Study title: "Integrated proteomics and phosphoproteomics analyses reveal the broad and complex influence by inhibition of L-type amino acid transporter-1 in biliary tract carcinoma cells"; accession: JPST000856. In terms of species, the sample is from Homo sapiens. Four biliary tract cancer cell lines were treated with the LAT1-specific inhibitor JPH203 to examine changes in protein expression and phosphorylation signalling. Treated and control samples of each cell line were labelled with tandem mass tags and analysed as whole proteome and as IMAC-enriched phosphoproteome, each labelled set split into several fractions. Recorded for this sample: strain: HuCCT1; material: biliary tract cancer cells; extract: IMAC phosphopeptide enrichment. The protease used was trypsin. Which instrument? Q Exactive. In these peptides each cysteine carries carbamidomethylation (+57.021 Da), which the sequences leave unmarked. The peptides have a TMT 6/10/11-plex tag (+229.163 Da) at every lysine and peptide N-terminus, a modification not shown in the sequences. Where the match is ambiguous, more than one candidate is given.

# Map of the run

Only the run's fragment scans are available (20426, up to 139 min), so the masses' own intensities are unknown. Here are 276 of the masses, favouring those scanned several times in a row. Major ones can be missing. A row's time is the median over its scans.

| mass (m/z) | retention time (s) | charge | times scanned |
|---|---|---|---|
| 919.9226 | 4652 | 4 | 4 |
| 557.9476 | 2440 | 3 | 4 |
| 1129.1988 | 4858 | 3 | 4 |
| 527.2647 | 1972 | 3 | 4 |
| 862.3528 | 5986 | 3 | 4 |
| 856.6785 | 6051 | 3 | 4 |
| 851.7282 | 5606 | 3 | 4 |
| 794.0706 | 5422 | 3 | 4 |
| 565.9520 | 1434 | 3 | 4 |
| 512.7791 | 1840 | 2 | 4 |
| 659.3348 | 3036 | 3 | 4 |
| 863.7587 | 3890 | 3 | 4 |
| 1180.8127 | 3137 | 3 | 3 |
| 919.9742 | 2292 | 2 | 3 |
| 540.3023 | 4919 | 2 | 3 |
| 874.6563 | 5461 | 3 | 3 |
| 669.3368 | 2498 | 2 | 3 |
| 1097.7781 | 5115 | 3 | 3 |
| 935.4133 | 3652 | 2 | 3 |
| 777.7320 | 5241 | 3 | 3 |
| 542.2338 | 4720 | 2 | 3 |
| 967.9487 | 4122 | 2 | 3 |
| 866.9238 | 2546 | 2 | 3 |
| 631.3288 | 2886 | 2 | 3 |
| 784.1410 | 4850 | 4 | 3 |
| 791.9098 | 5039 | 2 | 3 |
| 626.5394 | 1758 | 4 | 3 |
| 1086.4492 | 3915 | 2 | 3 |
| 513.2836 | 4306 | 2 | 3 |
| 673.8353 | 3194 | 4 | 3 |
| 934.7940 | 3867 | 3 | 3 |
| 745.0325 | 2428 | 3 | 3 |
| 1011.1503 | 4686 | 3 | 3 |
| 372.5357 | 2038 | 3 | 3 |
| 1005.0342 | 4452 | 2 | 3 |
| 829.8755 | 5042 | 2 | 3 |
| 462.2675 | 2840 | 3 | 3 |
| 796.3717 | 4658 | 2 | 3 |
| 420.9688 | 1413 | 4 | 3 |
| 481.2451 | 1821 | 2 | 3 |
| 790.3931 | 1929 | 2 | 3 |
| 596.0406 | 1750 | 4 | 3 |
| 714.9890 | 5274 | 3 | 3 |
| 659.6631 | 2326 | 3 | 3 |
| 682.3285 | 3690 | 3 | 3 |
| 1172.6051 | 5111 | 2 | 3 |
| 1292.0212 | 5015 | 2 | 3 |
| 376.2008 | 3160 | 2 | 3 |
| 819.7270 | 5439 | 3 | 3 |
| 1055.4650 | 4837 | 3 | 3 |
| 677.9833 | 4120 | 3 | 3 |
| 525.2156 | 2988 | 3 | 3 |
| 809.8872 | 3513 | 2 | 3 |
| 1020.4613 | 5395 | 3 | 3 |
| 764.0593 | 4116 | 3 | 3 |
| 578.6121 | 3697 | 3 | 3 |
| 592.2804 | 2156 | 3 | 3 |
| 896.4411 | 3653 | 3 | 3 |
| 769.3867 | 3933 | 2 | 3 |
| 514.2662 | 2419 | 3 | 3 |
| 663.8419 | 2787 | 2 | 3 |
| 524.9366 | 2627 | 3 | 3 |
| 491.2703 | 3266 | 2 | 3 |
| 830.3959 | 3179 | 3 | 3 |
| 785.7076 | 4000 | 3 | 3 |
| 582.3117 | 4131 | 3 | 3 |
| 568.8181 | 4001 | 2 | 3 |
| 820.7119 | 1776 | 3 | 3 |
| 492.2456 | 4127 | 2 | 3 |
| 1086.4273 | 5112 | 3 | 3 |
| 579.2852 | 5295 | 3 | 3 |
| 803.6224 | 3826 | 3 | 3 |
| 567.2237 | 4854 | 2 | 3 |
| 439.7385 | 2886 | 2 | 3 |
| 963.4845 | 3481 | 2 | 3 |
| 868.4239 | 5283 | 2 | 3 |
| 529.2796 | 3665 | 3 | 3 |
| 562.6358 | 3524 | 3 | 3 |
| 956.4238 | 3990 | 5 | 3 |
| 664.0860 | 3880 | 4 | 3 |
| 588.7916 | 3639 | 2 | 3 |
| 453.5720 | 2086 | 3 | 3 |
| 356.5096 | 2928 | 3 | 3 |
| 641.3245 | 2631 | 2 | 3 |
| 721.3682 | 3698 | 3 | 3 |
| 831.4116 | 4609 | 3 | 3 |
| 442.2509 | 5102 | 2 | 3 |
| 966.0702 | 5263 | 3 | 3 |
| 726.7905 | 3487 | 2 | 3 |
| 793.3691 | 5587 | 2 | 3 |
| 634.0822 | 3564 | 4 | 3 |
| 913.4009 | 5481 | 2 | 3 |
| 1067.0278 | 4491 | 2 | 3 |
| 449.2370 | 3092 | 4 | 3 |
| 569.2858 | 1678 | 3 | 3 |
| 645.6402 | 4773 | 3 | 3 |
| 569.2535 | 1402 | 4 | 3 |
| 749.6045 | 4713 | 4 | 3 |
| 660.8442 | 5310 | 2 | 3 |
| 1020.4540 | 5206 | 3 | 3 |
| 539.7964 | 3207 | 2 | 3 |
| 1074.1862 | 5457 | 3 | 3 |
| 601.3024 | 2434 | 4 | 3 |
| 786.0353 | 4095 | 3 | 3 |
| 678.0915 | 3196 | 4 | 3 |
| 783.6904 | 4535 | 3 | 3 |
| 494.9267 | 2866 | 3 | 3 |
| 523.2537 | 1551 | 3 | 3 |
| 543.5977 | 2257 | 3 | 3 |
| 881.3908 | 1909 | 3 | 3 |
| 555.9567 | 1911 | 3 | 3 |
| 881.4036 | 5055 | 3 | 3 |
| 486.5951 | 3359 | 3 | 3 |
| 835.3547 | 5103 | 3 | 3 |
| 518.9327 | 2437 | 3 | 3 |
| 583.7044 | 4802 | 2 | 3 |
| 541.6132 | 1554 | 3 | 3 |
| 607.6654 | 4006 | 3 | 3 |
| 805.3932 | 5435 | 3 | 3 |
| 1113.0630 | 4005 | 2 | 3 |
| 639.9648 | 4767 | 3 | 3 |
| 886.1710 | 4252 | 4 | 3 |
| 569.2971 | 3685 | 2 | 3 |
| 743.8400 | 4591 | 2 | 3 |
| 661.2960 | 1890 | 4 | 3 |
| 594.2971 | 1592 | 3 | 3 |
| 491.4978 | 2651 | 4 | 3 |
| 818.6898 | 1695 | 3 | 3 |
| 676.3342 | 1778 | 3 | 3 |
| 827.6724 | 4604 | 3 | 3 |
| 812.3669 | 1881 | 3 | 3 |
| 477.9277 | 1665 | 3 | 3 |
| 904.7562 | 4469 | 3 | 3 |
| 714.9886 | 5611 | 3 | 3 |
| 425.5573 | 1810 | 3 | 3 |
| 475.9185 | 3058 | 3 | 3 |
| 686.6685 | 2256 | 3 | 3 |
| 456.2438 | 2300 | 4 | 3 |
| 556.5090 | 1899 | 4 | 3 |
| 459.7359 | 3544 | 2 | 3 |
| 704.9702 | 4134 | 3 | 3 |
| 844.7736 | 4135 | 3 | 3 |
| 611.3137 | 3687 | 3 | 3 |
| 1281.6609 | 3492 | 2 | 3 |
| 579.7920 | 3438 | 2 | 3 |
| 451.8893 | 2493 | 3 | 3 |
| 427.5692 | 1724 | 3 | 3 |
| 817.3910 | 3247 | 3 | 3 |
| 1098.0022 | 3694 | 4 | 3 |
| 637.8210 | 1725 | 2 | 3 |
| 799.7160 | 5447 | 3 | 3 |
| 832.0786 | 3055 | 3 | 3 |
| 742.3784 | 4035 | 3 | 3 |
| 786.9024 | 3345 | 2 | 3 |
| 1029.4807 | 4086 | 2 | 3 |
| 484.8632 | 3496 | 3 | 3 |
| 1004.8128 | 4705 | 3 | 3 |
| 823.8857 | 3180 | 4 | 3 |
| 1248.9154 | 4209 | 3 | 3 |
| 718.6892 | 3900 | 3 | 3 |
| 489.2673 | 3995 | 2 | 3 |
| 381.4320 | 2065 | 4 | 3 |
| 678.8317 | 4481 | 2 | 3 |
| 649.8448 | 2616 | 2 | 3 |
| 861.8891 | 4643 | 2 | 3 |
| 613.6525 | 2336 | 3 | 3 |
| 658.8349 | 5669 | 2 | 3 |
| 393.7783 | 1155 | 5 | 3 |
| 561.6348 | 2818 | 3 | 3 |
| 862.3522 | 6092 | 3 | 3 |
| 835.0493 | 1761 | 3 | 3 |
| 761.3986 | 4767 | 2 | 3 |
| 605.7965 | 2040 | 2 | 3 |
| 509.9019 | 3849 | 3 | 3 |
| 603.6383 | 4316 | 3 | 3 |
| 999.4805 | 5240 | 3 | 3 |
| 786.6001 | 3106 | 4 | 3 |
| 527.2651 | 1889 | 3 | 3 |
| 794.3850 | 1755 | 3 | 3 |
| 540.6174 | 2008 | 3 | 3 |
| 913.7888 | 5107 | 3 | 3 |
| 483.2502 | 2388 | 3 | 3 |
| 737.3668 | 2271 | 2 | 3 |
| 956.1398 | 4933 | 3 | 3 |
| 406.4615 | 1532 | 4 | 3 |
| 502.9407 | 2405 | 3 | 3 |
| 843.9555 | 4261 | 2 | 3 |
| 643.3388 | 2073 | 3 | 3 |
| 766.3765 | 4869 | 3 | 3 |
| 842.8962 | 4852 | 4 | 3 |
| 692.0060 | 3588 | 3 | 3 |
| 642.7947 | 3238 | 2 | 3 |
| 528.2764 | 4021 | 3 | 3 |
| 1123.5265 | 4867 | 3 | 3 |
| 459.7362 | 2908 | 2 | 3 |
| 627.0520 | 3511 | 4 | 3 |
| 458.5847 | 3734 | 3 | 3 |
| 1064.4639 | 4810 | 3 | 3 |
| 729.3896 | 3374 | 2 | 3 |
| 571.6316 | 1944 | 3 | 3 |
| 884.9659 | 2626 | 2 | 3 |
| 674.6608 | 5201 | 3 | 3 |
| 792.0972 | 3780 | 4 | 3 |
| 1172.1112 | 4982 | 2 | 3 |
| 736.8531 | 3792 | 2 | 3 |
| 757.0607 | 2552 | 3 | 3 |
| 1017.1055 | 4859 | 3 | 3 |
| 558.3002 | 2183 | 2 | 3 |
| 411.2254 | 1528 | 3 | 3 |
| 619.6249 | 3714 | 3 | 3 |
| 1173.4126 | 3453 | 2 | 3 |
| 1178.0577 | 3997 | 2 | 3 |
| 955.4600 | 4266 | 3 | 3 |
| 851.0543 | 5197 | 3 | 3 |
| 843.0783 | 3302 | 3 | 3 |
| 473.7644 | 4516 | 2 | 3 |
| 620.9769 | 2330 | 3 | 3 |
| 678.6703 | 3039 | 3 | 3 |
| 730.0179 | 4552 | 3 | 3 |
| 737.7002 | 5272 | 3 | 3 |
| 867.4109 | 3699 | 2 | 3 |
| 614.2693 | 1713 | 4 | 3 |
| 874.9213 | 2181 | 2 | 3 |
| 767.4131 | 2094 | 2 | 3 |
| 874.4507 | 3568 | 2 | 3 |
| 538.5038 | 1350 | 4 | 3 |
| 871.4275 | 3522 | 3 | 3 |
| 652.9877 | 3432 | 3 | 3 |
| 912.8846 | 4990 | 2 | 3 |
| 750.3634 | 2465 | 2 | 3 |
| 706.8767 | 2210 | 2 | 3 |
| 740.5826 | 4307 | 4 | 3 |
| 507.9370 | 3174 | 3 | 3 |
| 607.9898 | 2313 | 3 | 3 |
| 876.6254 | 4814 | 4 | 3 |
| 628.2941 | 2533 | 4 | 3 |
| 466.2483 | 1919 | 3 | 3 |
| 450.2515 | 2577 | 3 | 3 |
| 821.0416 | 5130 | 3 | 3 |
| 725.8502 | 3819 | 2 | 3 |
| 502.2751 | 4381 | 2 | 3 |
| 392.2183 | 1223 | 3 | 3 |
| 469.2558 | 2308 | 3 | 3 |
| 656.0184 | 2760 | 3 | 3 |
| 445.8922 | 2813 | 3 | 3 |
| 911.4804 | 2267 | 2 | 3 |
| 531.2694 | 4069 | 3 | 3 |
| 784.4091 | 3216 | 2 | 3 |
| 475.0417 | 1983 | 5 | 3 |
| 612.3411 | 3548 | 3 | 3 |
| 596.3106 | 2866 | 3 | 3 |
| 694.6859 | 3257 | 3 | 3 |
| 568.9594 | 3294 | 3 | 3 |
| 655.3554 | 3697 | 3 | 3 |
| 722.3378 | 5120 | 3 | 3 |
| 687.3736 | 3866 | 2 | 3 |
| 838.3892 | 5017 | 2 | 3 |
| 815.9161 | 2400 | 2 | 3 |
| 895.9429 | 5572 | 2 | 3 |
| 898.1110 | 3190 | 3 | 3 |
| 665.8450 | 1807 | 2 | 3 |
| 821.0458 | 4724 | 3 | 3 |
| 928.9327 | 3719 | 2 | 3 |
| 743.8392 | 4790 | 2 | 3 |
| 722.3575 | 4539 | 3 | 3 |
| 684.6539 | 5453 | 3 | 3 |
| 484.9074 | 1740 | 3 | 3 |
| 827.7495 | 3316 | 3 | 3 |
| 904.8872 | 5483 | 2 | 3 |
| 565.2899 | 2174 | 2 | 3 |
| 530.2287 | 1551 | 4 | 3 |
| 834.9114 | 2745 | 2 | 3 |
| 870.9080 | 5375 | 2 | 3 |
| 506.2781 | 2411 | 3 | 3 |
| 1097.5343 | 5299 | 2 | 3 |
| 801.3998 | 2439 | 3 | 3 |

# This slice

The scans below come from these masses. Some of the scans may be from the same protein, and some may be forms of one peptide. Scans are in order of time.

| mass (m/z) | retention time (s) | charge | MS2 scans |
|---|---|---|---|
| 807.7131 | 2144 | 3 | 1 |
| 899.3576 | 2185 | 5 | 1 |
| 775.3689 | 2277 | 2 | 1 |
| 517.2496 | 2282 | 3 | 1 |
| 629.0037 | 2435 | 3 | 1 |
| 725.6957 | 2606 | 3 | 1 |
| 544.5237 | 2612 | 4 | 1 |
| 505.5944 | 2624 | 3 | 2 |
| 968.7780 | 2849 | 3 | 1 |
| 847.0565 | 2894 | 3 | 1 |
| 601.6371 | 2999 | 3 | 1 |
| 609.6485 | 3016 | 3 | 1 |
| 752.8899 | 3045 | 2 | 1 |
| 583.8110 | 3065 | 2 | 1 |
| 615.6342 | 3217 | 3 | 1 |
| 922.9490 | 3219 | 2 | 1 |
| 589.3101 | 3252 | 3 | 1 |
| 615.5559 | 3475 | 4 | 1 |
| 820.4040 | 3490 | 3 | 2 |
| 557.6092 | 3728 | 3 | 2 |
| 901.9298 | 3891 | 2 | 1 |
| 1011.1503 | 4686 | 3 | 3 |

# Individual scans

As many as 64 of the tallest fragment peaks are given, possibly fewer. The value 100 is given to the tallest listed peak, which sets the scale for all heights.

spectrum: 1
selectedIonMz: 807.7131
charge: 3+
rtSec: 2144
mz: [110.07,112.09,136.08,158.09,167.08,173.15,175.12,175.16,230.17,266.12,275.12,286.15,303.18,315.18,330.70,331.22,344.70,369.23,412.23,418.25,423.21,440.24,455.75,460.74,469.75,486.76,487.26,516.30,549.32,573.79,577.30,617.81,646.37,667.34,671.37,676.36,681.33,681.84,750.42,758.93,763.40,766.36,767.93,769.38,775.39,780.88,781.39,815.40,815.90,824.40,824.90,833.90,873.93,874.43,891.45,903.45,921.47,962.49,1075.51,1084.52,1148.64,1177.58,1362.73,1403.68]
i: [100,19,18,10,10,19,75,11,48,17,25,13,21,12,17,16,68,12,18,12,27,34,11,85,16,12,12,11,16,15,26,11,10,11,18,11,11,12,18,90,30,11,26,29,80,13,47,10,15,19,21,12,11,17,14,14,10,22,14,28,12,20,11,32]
Ranked matches:
1. TSNRYS[Phospho]PESQAQSVHHQR	99%
Peak identities: {"175.12": "y1", "303.18": "y2", "440.24": "y3", "577.30": "y4", "763.40": "y6", "891.45": "y7", "962.49": "y8", "1177.58": "y10", "1403.68": "y12", "331.22": "b1", "418.25": "b2", "344.70": "b4(2+)", "158.09": "y1-17", "286.15": "y2-17", "423.21": "y3-17", "874.43": "y7-17", "671.37": "b4-17", "460.74": "b6-98(2+)", "573.79": "b8-98(2+)", "681.33": "b10-98(2+)", "780.88": "b12-98(2+)", "824.40": "b13-98(2+)", "873.93": "b14-98(2+)", "266.12": "int(HQ)", "275.12": "int(HH)", "110.07": "imm H", "112.09": "imm R-17", "136.08": "imm Y", "230.17": "whole tag", "681.84": "b10-98(2+) 13C", "824.90": "b13-98(2+) 13C"}

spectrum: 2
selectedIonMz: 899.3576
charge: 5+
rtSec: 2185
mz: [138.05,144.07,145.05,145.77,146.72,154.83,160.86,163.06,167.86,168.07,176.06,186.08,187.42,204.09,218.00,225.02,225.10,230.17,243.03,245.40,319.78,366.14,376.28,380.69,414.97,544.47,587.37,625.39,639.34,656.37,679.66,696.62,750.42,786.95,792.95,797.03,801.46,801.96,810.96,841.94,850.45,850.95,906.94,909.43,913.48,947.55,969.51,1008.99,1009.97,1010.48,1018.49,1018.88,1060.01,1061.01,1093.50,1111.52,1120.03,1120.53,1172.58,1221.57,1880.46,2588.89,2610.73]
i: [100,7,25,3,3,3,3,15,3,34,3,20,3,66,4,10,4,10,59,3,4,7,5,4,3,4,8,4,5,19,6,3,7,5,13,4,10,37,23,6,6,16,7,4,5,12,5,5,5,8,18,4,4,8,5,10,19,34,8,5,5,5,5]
Ranked matches: no reliable match

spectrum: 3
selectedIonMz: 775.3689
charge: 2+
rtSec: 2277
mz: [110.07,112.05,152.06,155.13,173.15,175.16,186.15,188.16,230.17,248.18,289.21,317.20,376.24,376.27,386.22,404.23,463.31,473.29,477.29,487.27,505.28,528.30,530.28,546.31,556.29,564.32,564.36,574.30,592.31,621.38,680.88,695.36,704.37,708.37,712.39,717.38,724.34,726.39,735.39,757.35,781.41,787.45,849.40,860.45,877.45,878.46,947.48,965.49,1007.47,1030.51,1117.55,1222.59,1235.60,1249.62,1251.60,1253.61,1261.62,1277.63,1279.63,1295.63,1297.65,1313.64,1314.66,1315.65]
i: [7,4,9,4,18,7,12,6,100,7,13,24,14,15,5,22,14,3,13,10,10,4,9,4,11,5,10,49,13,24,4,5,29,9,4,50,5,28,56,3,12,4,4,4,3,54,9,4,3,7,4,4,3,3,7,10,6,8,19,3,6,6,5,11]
Ranked matches:
1. SSTS[Phospho]PCGTSK	98%
Peak identities: {"376.27": "y1", "463.31": "y2", "564.36": "y3", "621.38": "y4", "781.41": "y5", "878.46": "y6", "317.20": "b1", "404.23": "b2", "505.28": "b3", "860.45": "y6-18", "947.48": "y7-98", "386.22": "b2-18", "487.27": "b3-18", "574.30": "b4-98", "289.21": "a1", "376.24": "a2", "477.29": "a3", "726.39": "precursor-98(2+)", "230.17": "whole tag"}

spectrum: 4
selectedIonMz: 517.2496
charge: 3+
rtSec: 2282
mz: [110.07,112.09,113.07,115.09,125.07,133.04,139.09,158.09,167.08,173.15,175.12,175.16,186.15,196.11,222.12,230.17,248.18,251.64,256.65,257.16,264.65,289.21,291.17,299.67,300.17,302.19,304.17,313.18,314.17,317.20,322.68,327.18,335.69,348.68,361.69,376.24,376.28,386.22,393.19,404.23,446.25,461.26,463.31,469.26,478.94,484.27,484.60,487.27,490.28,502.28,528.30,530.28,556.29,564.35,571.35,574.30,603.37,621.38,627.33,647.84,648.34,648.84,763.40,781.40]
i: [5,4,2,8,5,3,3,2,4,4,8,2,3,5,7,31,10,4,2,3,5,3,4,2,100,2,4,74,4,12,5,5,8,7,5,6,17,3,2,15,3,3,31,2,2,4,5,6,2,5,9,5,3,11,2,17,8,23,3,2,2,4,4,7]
The same neutral mass as scan 3, at another charge and at about the same time. The peaks in common include scan 3's b1, b2, y1, y2, y3, y4 and y5.
Ranked matches:
1. SSTS[Phospho]PCGTSK	75%
2. SST[Phospho]SPCGTSK	20%
Peak identities under the best match: {"376.28": "y1", "463.31": "y2", "564.35": "y3", "621.38": "y4", "781.40": "y5", "317.20": "b1", "404.23": "b2", "603.37": "y4-18", "302.19": "y4-18(2+)", "763.40": "y5-18", "386.22": "b2-18", "487.27": "b3-18", "574.30": "b4-98", "289.21": "a1", "376.24": "a2", "133.04": "imm C(cam)", "230.17": "whole tag"}

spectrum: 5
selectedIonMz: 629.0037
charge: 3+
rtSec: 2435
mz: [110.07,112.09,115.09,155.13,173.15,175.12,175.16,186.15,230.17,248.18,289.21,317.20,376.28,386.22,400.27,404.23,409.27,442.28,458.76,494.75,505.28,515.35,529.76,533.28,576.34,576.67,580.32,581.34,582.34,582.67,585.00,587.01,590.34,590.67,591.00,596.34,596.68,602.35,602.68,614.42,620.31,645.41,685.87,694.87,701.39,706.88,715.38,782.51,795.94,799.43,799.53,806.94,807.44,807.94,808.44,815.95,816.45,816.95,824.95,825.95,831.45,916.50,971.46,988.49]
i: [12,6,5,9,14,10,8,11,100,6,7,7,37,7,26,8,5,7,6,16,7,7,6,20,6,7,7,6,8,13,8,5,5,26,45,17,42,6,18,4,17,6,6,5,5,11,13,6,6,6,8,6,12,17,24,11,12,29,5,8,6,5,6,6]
Ranked matches:
1. SSESPRDS[Phospho]VVRK	99%
Peak identities: {"376.28": "y1", "317.20": "b1", "404.23": "b2", "533.28": "b3", "620.31": "b4", "988.49": "b7", "494.75": "b7(2+)", "515.35": "y2-17", "614.42": "y3-17", "799.53": "y5-98", "400.27": "y5-98(2+)", "386.22": "b2-18", "971.46": "b7-17", "289.21": "a1", "505.28": "a3", "596.34": "precursor-98(3+)", "112.09": "imm R-17", "230.17": "whole tag"}

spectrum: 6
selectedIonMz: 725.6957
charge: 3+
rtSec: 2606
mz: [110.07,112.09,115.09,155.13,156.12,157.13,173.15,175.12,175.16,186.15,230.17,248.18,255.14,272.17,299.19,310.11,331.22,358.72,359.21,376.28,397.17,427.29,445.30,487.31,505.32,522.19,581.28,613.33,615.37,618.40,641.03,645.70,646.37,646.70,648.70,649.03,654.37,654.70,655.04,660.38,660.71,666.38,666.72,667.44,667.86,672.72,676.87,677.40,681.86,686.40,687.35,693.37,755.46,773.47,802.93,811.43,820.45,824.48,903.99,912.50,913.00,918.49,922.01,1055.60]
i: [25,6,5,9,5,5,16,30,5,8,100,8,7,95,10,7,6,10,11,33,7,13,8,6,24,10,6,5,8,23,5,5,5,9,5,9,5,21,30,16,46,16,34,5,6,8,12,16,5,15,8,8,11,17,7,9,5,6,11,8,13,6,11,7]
Ranked matches:
1. ES[Phospho]RRSLTNS[Phospho]HLEK	30%
2. ESRRS[Phospho]LTNS[Phospho]HLEK	30%
3. ESRRSLT[Phospho]NS[Phospho]HLEK	15%
4. ES[Phospho]RRS[Phospho]LTNSHLEK	10%
Peak identities under the best match: {"376.28": "y1", "505.32": "y2", "618.40": "y3", "755.46": "y4", "359.21": "b1", "487.31": "y2-18", "824.48": "y5-98", "331.22": "a1", "110.07": "imm H", "112.09": "imm R-17", "230.17": "whole tag"}

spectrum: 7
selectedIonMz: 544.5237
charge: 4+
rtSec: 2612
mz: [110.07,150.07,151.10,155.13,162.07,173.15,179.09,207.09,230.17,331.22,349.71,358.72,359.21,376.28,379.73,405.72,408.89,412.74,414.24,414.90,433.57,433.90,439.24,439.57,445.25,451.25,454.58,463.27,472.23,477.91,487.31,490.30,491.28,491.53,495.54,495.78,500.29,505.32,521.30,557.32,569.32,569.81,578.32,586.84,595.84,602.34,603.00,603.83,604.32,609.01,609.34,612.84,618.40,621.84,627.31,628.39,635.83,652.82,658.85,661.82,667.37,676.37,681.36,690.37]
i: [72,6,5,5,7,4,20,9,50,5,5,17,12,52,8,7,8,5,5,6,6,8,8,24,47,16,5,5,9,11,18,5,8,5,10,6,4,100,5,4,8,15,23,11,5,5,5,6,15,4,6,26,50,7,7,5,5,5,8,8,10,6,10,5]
Ranked matches:
1. ESRRS[Phospho]LTNS[Phospho]HLEK	90%
2. ESRRSLT[Phospho]NS[Phospho]HLEK	5%
Peak identities under the best match: {"376.28": "y1", "505.32": "y2", "618.40": "y3", "359.21": "b1", "602.34": "b3", "379.73": "b4(2+)", "627.31": "b8(2+)", "487.31": "y2-18", "412.74": "y5-98(2+)", "414.24": "b5-98(2+)", "521.30": "b7-98(2+)", "578.32": "b8-98(2+)", "661.82": "b9-98(2+)", "331.22": "a1", "110.07": "imm H", "230.17": "whole tag"}

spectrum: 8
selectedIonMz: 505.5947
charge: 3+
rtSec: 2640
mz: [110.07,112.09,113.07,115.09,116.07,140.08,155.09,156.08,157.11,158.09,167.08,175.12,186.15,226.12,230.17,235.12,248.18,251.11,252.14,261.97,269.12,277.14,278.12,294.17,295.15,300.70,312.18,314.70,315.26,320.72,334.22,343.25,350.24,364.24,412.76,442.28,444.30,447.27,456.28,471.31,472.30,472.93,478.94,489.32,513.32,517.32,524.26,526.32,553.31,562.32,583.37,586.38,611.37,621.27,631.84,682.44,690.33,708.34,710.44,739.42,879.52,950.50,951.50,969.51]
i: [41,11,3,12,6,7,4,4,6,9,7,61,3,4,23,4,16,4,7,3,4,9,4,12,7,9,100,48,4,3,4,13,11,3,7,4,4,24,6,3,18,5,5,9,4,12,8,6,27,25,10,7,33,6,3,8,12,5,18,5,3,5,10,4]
Ranked matches:
1. LERVPS[Phospho]PDHR	99%
Peak identities: {"175.12": "y1", "312.18": "y2", "524.26": "y4", "343.25": "b1", "472.30": "b2", "314.70": "b3(2+)", "364.24": "b4(2+)", "412.76": "b5(2+)", "157.11": "y1-18", "158.09": "y1-17", "294.17": "y2-18", "295.15": "y2-17", "690.33": "y6-98", "611.37": "b3-17", "710.44": "b4-17", "447.27": "b6-98(2+)", "553.31": "b8-98(2+)", "315.26": "a1", "444.30": "a2", "472.93": "precursor-98(3+)", "110.07": "imm H", "112.09": "imm R-17", "230.17": "whole tag"}

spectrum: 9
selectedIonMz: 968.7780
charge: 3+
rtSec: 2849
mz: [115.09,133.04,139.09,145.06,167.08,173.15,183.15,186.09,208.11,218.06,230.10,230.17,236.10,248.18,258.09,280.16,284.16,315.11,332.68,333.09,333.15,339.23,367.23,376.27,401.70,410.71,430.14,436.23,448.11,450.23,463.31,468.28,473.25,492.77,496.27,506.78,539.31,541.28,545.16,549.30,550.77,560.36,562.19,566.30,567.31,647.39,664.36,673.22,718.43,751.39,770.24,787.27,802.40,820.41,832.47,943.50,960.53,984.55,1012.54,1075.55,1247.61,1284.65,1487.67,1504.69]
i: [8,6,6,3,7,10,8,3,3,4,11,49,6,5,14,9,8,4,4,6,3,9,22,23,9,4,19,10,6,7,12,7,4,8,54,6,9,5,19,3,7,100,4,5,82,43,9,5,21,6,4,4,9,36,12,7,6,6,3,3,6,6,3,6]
Ranked matches:
1. HEAPSS[Phospho]PISGQPCGDDQNASPSK	95%
Peak identities: {"376.27": "y1", "463.31": "y2", "560.36": "y3", "647.39": "y4", "718.43": "y5", "832.47": "y6", "960.53": "y7", "1075.55": "y8", "1247.61": "y10", "1504.69": "y12", "367.23": "b1", "496.27": "b2", "567.31": "b3", "284.16": "b3(2+)", "664.36": "b4", "332.68": "b4(2+)", "751.39": "b5", "943.50": "y7-17", "1487.67": "y12-17", "549.30": "b3-18", "820.41": "b6-98", "410.71": "b6-98(2+)", "339.23": "a1", "468.28": "a2", "539.31": "a3", "145.06": "int(SG)", "186.09": "int(GQ)", "218.06": "int(CG)", "230.10": "int(PC-28)", "258.09": "int(PC)", "315.11": "int(PCG)", "333.09": "int(CGD)", "430.14": "int(PCGD)", "448.11": "int(CGDD)", "545.16": "int(PCGDD)", "673.22": "int(PCGDDQ)", "133.04": "imm C(cam)", "230.17": "whole tag"}

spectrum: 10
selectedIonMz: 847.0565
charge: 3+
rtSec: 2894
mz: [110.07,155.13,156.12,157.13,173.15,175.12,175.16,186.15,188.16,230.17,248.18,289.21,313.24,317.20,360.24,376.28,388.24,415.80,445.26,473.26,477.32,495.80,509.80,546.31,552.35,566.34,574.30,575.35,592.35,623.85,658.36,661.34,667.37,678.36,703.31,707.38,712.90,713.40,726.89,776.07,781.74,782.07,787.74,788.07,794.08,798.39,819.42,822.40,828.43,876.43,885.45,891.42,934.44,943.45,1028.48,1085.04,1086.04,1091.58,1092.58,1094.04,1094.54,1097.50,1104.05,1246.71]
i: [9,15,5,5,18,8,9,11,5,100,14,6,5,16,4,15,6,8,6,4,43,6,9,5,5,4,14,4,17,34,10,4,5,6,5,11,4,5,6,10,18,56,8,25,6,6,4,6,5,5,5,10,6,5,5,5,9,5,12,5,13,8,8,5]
Ranked matches:
1. SAGESKLDS[Phospho]HS[Phospho]DDDTK	99%
Peak identities: {"376.28": "y1", "477.32": "y2", "592.35": "y3", "707.38": "y4", "822.40": "y5", "317.20": "b1", "388.24": "b2", "445.26": "b3", "574.30": "b4", "661.34": "b5", "509.80": "b6(2+)", "566.34": "b7(2+)", "1246.71": "b8", "623.85": "b8(2+)", "891.42": "y6-98", "1028.48": "y7-98", "934.44": "y12-98(2+)", "658.36": "b9-98(2+)", "726.89": "b10-98(2+)", "289.21": "a1", "360.24": "a2", "546.31": "a4", "110.07": "imm H", "230.17": "whole tag"}

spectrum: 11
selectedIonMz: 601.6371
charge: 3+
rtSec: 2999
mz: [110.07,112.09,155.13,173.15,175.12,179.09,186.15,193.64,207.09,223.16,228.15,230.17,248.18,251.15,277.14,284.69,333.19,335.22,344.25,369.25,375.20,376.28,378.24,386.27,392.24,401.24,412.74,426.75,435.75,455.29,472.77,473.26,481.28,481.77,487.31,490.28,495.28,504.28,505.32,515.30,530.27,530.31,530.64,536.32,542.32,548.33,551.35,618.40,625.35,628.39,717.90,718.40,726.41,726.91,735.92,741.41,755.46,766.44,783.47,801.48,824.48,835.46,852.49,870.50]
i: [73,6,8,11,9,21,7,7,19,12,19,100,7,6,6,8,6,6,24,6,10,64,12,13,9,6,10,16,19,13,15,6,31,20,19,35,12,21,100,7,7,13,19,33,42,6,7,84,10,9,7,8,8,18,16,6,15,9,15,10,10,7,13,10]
Compared with scan 7, this peptide measures about 372.18 Da lighter. Recurring here: that scan's y1, y2 and y3. Moved by the same mass, divided by the ion's charge: scan 7's b4(2+) to 193.64 (b1(2+) here).
Ranked matches:
1. RS[Phospho]LTNS[Phospho]HLEK	99%
Peak identities: {"376.28": "y1", "505.32": "y2", "618.40": "y3", "755.46": "y4", "378.24": "y4(2+)", "386.27": "b1", "193.64": "b1(2+)", "277.14": "b2(2+)", "487.31": "y2-18", "824.48": "y5-98", "412.74": "y5-98(2+)", "455.29": "b2-98", "228.15": "b2-98(2+)", "284.69": "b3-98(2+)", "335.22": "b4-98(2+)", "375.20": "b4-18(2+)", "783.47": "b5-98", "392.24": "b5-98(2+)", "223.16": "int(HL-28)", "251.15": "int(HL)", "110.07": "imm H", "112.09": "imm R-17", "230.17": "whole tag"}

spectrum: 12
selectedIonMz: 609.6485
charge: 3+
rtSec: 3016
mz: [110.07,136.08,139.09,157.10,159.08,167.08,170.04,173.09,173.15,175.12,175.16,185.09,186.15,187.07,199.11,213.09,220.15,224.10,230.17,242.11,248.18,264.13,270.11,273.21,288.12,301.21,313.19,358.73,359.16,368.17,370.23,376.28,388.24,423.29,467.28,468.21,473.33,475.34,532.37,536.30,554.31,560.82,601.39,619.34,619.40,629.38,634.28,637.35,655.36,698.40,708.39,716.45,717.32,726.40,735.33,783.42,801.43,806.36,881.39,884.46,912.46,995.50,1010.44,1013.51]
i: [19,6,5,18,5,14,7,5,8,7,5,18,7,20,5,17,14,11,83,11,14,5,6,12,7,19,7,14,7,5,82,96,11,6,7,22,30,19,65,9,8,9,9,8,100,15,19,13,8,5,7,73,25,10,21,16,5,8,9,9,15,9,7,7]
Ranked matches:
1. AS[Phospho]PSTAGETPSGVK	99%
Peak identities: {"376.28": "y1", "475.34": "y2", "532.37": "y3", "619.40": "y4", "716.45": "y5", "358.73": "y5(2+)", "301.21": "b1", "468.21": "b2", "881.39": "b7", "1010.44": "b8", "601.39": "y4-18", "370.23": "b2-98", "467.28": "b3-98", "554.31": "b4-98", "634.28": "b4-18", "655.36": "b5-98", "735.33": "b5-18", "726.40": "b6-98", "806.36": "b6-18", "783.42": "b7-98", "912.46": "b8-98", "1013.51": "b9-98", "273.21": "a1", "157.10": "int(GV)", "159.08": "int(GE-28)", "167.08": "int(PS-18)", "173.09": "int(TA)", "185.09": "int(PS)", "187.07": "int(GE)", "199.11": "int(TP)", "224.10": "int(PSG-18)", "242.11": "int(PSG)", "270.11": "int(GET-18)", "288.12": "int(GET)", "230.17": "whole tag"}

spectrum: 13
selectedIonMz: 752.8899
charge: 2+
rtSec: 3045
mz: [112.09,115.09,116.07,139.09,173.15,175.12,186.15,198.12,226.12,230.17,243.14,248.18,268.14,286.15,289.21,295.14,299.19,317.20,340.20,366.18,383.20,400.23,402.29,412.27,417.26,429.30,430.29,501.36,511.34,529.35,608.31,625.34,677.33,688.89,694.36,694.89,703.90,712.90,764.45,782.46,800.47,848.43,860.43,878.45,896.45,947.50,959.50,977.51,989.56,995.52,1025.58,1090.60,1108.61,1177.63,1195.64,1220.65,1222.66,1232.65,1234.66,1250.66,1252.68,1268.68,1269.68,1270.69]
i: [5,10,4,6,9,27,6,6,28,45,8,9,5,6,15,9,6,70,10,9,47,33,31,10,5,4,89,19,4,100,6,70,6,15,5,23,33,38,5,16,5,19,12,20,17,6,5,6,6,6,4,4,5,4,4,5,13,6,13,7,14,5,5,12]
Ranked matches:
1. SIVPSS[Phospho]PQPQR	95%
Peak identities: {"175.12": "y1", "400.23": "y3", "625.34": "y5", "317.20": "b1", "430.29": "b2", "529.35": "b3", "286.15": "y2-17", "383.20": "y3-17", "608.31": "y5-17", "694.36": "y6-98", "878.45": "y8-98", "1090.60": "y10-98", "412.27": "b2-18", "511.34": "b3-18", "782.46": "b6-98", "289.21": "a1", "402.29": "a2", "501.36": "a3", "703.90": "precursor-98(2+)", "198.12": "int(PQ-28)", "226.12": "int(PQ)", "112.09": "imm R-17", "230.17": "whole tag"}

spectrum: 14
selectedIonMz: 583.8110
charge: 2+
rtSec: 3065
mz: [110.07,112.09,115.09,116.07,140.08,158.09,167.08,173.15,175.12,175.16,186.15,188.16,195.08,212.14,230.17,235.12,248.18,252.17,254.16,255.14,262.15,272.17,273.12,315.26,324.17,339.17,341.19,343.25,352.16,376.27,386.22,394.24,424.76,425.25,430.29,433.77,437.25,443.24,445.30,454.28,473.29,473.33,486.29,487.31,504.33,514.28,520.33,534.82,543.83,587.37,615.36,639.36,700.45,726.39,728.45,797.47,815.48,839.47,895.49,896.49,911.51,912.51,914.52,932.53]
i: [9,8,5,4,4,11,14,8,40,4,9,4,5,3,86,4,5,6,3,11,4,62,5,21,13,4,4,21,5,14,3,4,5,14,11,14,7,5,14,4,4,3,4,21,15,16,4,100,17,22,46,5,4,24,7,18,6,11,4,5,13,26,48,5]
Ranked matches:
1. ISGQLS[Phospho]PR	99%
Peak identities: {"175.12": "y1", "272.17": "y2", "343.25": "b1", "430.29": "b2", "487.31": "b3", "615.36": "b4", "728.45": "b5", "158.09": "y1-17", "254.16": "y2-18", "255.14": "y2-17", "341.19": "y3-98", "454.28": "y4-98", "639.36": "y6-98", "726.39": "y7-98", "797.47": "b6-98", "315.26": "a1", "587.37": "a4", "700.45": "a5", "534.82": "precursor-98(2+)", "273.12": "int(SGQ)", "112.09": "imm R-17", "230.17": "whole tag"}

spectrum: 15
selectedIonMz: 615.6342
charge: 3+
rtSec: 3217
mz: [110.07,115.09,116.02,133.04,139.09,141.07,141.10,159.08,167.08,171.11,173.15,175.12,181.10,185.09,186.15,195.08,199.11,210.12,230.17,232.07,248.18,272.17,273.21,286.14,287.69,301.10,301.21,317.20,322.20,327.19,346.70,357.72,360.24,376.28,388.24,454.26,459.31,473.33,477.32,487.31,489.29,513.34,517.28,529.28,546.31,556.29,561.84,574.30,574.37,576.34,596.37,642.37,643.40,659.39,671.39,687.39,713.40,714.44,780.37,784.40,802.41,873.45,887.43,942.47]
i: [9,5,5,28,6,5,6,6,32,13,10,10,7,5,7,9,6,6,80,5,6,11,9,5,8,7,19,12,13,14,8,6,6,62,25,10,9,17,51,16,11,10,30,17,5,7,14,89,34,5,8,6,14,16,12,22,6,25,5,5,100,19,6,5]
Ranked matches:
1. ASEGLDACAS[Phospho]PTK	99%
Peak identities: {"376.28": "y1", "477.32": "y2", "574.37": "y3", "287.69": "y3(2+)", "301.21": "b1", "388.24": "b2", "517.28": "b3", "574.30": "b4", "687.39": "b5", "802.41": "b6", "873.45": "b7", "459.31": "y2-18", "643.40": "y4-98", "322.20": "y4-98(2+)", "714.44": "y5-98", "357.72": "y5-98(2+)", "556.29": "b4-18", "784.40": "b6-18", "273.21": "a1", "360.24": "a2", "489.29": "a3", "546.31": "a4", "659.39": "a5", "171.11": "int(GL)", "181.10": "int(PT-18)", "199.11": "int(PT)", "232.07": "int(AC)", "286.14": "int(GLD)", "133.04": "imm C(cam)", "230.17": "whole tag"}

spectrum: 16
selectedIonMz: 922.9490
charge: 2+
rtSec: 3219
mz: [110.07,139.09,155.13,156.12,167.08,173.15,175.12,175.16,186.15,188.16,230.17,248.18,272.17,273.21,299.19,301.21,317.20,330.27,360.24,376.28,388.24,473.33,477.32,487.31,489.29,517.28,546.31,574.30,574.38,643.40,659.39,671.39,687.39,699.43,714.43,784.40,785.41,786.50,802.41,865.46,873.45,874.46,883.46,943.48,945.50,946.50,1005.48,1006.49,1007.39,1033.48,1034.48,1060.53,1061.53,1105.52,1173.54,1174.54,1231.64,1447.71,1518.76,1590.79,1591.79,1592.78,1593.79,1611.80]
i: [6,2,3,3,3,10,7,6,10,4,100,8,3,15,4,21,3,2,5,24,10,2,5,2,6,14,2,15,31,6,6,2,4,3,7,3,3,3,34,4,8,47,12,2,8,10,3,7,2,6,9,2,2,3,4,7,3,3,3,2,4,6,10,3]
The same neutral mass as scan 15, at another charge and at about the same time. The peaks in common include that scan's b3, b4, b5, b6, b7, y1, y2 and y3.
Ranked matches:
1. ASEGLDACAS[Phospho]PTK	99%
Peak identities: {"376.28": "y1", "477.32": "y2", "574.38": "y3", "301.21": "b1", "388.24": "b2", "517.28": "b3", "574.30": "b4", "687.39": "b5", "802.41": "b6", "873.45": "b7", "1033.48": "b8", "643.40": "y4-98", "714.43": "y5-98", "874.46": "y6-98", "945.50": "y7-98", "1060.53": "y8-98", "784.40": "b6-18", "1173.54": "b10-98", "273.21": "a1", "360.24": "a2", "489.29": "a3", "546.31": "a4", "659.39": "a5", "1005.48": "a8", "230.17": "whole tag", "785.41": "b6-18 13C", "1061.53": "y8-98 13C"}

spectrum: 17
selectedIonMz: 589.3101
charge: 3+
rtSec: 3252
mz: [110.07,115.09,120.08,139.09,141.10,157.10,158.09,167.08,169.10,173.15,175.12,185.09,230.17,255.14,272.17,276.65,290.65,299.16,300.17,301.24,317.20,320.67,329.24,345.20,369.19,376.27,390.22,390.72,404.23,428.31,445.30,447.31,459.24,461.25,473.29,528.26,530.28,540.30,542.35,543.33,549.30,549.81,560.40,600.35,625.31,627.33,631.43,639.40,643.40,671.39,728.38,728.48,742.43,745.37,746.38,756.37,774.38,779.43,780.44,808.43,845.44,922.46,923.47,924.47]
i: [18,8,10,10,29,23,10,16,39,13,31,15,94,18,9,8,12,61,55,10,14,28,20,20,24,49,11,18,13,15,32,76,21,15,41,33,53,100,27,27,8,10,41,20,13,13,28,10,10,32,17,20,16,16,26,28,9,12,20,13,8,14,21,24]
Ranked matches:
1. SSGSPEPS[Phospho]PAIAK	55%
2. SSGS[Phospho]PEPSPAIAK	45%
Peak identities under the best match: {"376.27": "y1", "447.31": "y2", "560.40": "y3", "631.43": "y4", "728.48": "y5", "317.20": "b1", "404.23": "b2", "461.25": "b3", "774.38": "b6", "530.28": "b4-18", "627.33": "b5-18", "756.37": "b6-18", "230.17": "whole tag"}

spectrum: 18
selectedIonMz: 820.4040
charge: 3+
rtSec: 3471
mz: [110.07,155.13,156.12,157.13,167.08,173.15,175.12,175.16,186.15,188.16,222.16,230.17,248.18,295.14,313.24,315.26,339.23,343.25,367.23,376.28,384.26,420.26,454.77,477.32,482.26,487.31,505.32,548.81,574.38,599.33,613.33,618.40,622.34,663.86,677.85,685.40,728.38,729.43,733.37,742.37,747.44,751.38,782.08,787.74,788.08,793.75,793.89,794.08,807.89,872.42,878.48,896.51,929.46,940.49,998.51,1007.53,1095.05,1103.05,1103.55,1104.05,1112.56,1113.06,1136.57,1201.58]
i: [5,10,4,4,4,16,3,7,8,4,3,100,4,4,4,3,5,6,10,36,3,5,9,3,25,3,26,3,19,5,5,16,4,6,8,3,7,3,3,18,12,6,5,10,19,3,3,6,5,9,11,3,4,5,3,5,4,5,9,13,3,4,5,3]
Ranked matches:
1. HDKS[Phospho]STEEEMEIEK	90%
Peak identities: {"376.28": "y1", "505.32": "y2", "618.40": "y3", "747.44": "y4", "878.48": "y5", "1007.53": "y6", "1136.57": "y7", "367.23": "b1", "482.26": "b2", "420.26": "b3(2+)", "487.31": "y2-18", "729.43": "y4-18", "940.49": "y12-98(2+)", "454.77": "b4-98(2+)", "548.81": "b6-98(2+)", "613.33": "b7-98(2+)", "677.85": "b8-98(2+)", "742.37": "b9-98(2+)", "807.89": "b10-98(2+)", "872.42": "b11-98(2+)", "339.23": "a1", "787.74": "precursor-98(3+)", "110.07": "imm H", "230.17": "whole tag", "788.08": "precursor-98(3+) 13C"}

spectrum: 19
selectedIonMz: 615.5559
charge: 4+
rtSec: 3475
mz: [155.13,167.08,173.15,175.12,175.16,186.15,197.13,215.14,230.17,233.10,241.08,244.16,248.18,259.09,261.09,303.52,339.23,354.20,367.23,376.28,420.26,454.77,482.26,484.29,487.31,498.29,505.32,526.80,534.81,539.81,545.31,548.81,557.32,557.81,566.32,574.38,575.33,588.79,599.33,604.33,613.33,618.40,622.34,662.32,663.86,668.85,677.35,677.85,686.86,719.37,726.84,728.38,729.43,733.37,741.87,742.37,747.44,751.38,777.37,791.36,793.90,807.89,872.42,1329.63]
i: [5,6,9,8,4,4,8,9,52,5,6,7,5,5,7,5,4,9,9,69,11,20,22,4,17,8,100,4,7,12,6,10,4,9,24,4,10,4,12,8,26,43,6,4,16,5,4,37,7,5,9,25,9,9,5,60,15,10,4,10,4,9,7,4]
The same neutral mass as scan 18, at another charge and at about the same time. The peaks in common include scan 18's b1, b2, b3(2+), y1, y2, y3 and y4.
Ranked matches:
1. HDKS[Phospho]STEEEMEIEK	90%
2. HDKSS[Phospho]TEEEMEIEK	5%
Peak identities under the best match: {"376.28": "y1", "505.32": "y2", "618.40": "y3", "747.44": "y4", "367.23": "b1", "482.26": "b2", "420.26": "b3(2+)", "662.32": "b7(2+)", "726.84": "b8(2+)", "791.36": "b9(2+)", "487.31": "y2-18", "244.16": "y2-18(2+)", "729.43": "y4-18", "454.77": "b4-98(2+)", "498.29": "b5-98(2+)", "548.81": "b6-98(2+)", "588.79": "b6-18(2+)", "613.33": "b7-98(2+)", "677.85": "b8-98(2+)", "742.37": "b9-98(2+)", "807.89": "b10-98(2+)", "872.42": "b11-98(2+)", "339.23": "a1", "233.10": "int(EM-28)", "241.08": "int(EE-18)", "259.09": "int(EE)", "261.09": "int(EM)", "230.17": "whole tag"}

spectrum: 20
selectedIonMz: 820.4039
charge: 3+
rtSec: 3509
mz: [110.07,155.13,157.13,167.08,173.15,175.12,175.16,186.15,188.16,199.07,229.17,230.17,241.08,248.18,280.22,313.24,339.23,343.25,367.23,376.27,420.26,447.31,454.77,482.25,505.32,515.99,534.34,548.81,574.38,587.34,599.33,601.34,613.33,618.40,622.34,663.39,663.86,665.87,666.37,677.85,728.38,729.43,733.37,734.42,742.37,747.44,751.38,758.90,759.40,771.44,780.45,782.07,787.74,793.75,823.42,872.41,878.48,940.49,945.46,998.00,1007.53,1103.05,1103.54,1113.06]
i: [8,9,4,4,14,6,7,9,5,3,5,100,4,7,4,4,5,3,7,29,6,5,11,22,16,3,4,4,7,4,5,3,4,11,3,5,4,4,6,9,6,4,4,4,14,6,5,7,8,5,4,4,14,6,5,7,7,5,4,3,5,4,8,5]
Same precursor as scan 18. The peaks in common include scan 18's b2, b3(2+), y1, y2, y3, y4, y5 and y6.
Ranked matches:
1. HDKS[Phospho]STEEEMEIEK	85%
2. HDKSST[Phospho]EEEMEIEK	5%
3. HDKSS[Phospho]TEEEMEIEK	5%
Peak identities under the best match: {"376.27": "y1", "505.32": "y2", "618.40": "y3", "747.44": "y4", "878.48": "y5", "1007.53": "y6", "367.23": "b1", "482.25": "b2", "420.26": "b3(2+)", "729.43": "y4-18", "940.49": "y12-98(2+)", "998.00": "y13-98(2+)", "454.77": "b4-98(2+)", "548.81": "b6-98(2+)", "613.33": "b7-98(2+)", "677.85": "b8-98(2+)", "742.37": "b9-98(2+)", "872.41": "b11-98(2+)", "339.23": "a1", "787.74": "precursor-98(3+)", "110.07": "imm H", "230.17": "whole tag"}

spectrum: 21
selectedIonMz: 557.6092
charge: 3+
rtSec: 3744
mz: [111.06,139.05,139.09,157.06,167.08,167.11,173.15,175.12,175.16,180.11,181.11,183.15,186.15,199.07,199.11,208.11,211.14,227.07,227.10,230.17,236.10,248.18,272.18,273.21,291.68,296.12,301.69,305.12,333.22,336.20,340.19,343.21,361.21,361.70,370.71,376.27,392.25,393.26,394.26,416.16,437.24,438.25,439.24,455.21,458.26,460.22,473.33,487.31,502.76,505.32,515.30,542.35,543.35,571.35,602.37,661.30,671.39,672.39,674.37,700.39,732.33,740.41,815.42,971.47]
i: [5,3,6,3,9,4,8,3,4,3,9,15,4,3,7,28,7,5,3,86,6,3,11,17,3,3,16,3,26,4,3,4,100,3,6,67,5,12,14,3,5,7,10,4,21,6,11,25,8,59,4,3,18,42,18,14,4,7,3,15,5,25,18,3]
Ranked matches:
1. MPIEDSS[Phospho]PEK	95%
Peak identities: {"376.27": "y1", "505.32": "y2", "602.37": "y3", "301.69": "y3(2+)", "361.21": "b1", "458.26": "b2", "571.35": "b3", "700.39": "b4", "815.42": "b5", "487.31": "y2-18", "671.39": "y4-98", "336.20": "y4-98(2+)", "971.47": "b7-98", "333.22": "a1", "543.35": "a3", "672.39": "a4", "183.15": "int(PI-28)", "199.11": "int(PE-28)", "211.14": "int(PI)", "227.10": "int(PE)", "340.19": "int(PIE)", "455.21": "int(PIED)", "230.17": "whole tag"}

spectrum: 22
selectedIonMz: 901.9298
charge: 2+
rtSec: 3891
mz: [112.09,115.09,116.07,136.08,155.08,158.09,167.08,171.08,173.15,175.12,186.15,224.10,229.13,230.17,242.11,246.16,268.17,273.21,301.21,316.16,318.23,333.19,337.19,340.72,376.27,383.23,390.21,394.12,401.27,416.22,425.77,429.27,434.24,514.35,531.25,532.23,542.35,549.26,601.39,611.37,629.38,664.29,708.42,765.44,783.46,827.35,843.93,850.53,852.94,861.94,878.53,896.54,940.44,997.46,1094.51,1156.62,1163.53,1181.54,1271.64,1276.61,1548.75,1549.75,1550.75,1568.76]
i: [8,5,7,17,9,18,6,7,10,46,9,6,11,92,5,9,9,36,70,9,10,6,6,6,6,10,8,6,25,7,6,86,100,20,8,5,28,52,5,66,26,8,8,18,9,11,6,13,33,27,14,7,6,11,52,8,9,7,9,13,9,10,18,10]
Ranked matches:
1. AQLS[Phospho]PGIYDDTSAR	99%
Peak identities: {"175.12": "y1", "246.16": "y2", "333.19": "y3", "434.24": "y4", "549.26": "y5", "664.29": "y6", "827.35": "y7", "940.44": "y8", "997.46": "y9", "1094.51": "y10", "301.21": "b1", "429.27": "b2", "542.35": "b3", "158.09": "y1-17", "229.13": "y2-17", "316.16": "y3-17", "416.22": "y4-18", "531.25": "y5-18", "532.23": "y5-17", "1163.53": "y11-98", "1276.61": "y12-98", "611.37": "b4-98", "708.42": "b5-98", "765.44": "b6-98", "878.53": "b7-98", "1156.62": "b9-98", "1271.64": "b10-98", "273.21": "a1", "401.27": "a2", "514.35": "a3", "852.94": "precursor-98(2+)", "155.08": "int(PG)", "268.17": "int(PGI)", "394.12": "int(YDD)", "112.09": "imm R-17", "136.08": "imm Y", "230.17": "whole tag"}

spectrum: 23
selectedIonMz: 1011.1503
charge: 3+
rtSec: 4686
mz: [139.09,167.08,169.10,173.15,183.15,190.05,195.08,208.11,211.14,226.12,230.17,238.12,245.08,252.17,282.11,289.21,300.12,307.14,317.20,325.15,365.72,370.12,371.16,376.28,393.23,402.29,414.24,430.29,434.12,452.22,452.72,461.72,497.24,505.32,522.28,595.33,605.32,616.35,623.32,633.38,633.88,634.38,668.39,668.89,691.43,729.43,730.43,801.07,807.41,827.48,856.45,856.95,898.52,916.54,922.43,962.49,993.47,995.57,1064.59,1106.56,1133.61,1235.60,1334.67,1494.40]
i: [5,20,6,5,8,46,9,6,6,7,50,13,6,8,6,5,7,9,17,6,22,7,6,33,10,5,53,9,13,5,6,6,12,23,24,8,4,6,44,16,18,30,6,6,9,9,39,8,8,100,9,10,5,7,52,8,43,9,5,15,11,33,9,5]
Ranked matches:
1. YETPSDAIEVIS[Phospho]PASS[Phospho]PAPPQEK	70%
2. YETPSDAIEVISPAS[Phospho]S[Phospho]PAPPQEK	25%
3. YETPSDAIEVIS[Phospho]PAS[Phospho]SPAPPQEK	5%
Peak identities under the best match: {"376.28": "y1", "505.32": "y2", "633.38": "y3", "730.43": "y4", "365.72": "y4(2+)", "827.48": "y5", "414.24": "y5(2+)", "898.52": "y6", "995.57": "y7", "393.23": "b1", "522.28": "b2", "623.32": "b3", "807.41": "b5", "922.43": "b6", "993.47": "b7", "1106.56": "b8", "1235.60": "b9", "1334.67": "b10", "616.35": "y3-17", "1064.59": "y8-98", "605.32": "b3-18", "595.33": "a3", "169.10": "int(PA)", "226.12": "int(PQ)", "282.11": "int(PSD-18)", "300.12": "int(PSD)", "371.16": "int(PSDA)", "452.22": "int(PPQE)", "230.17": "whole tag"}

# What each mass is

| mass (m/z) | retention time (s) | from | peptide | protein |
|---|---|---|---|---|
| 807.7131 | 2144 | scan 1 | TSNRYS[Phospho]PESQAQSVHHQR | NCOR1 |
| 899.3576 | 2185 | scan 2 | unknown | - |
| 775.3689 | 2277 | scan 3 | SSTS[Phospho]PCGTSK | NCOR1 |
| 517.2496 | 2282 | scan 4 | SSTS[Phospho]PCGTSK (site uncertain) | NCOR1 |
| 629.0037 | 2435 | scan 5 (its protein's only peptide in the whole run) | SSESPRDS[Phospho]VVRK | HYCC2 (rests on one peptide) |
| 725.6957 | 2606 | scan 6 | ES[Phospho]RRSLTNS[Phospho]HLEK (site uncertain) | SLC38A1 |
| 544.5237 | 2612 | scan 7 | ESRRS[Phospho]LTNS[Phospho]HLEK (site uncertain) | SLC38A1 |
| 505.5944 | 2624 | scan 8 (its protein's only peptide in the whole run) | LERVPS[Phospho]PDHR | PRPF38A (rests on one peptide) |
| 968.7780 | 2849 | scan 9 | HEAPSS[Phospho]PISGQPCGDDQNASPSK | NCOR1 |
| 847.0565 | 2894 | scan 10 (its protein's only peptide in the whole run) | SAGESKLDS[Phospho]HS[Phospho]DDDTK | CEP350 (rests on one peptide) |
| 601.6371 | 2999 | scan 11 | RS[Phospho]LTNS[Phospho]HLEK | SLC38A1 |
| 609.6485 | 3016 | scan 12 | AS[Phospho]PSTAGETPSGVK | EIF2B4 |
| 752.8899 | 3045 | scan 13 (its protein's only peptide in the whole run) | SIVPSS[Phospho]PQPQR | STIM2 (rests on one peptide) |
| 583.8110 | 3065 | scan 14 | ISGQLS[Phospho]PR | DCAF15 |
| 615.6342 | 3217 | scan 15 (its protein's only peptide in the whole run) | ASEGLDACAS[Phospho]PTK | ZNF516 (rests on one peptide) |
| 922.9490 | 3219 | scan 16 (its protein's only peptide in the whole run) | ASEGLDACAS[Phospho]PTK | ZNF516 (rests on one peptide) |
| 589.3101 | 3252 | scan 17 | SSGSPEPS[Phospho]PAIAK (site uncertain) | DCAF15 |
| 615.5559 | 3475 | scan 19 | HDKS[Phospho]STEEEMEIEK (site uncertain) | GOLGB1 |
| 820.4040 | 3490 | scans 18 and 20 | HDKS[Phospho]STEEEMEIEK | GOLGB1 |
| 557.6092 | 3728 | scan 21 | MPIEDSS[Phospho]PEK | NCOR1 |
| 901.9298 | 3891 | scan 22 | AQLS[Phospho]PGIYDDTSAR | NCOR1 |
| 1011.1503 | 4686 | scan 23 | YETPSDAIEVIS[Phospho]PASS[Phospho]PAPPQEK (site uncertain) | NCOR1 |

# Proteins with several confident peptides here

- Scans 1, 3, 4, 9, 21, 22 and 23: 6 peptides of Nuclear receptor corepressor 1 (NCOR1, O75376). These scans cover residues 153-175, 989-998, 1190-1199, 1469-1482, 1966-1988 and 2097-2114 of its 2440 residues.
- Scans 6, 7 and 11: 2 peptides of Sodium-coupled neutral amino acid symporter 1 (SLC38A1, Q9H2H9). These scans cover residues 48-60 of its 487 residues.
- Scans 14 and 17: 2 peptides of DDB1- and CUL4-associated factor 15 (DCAF15, Q66K64). These scans cover residues 45-52 and 307-319 of its 600 residues.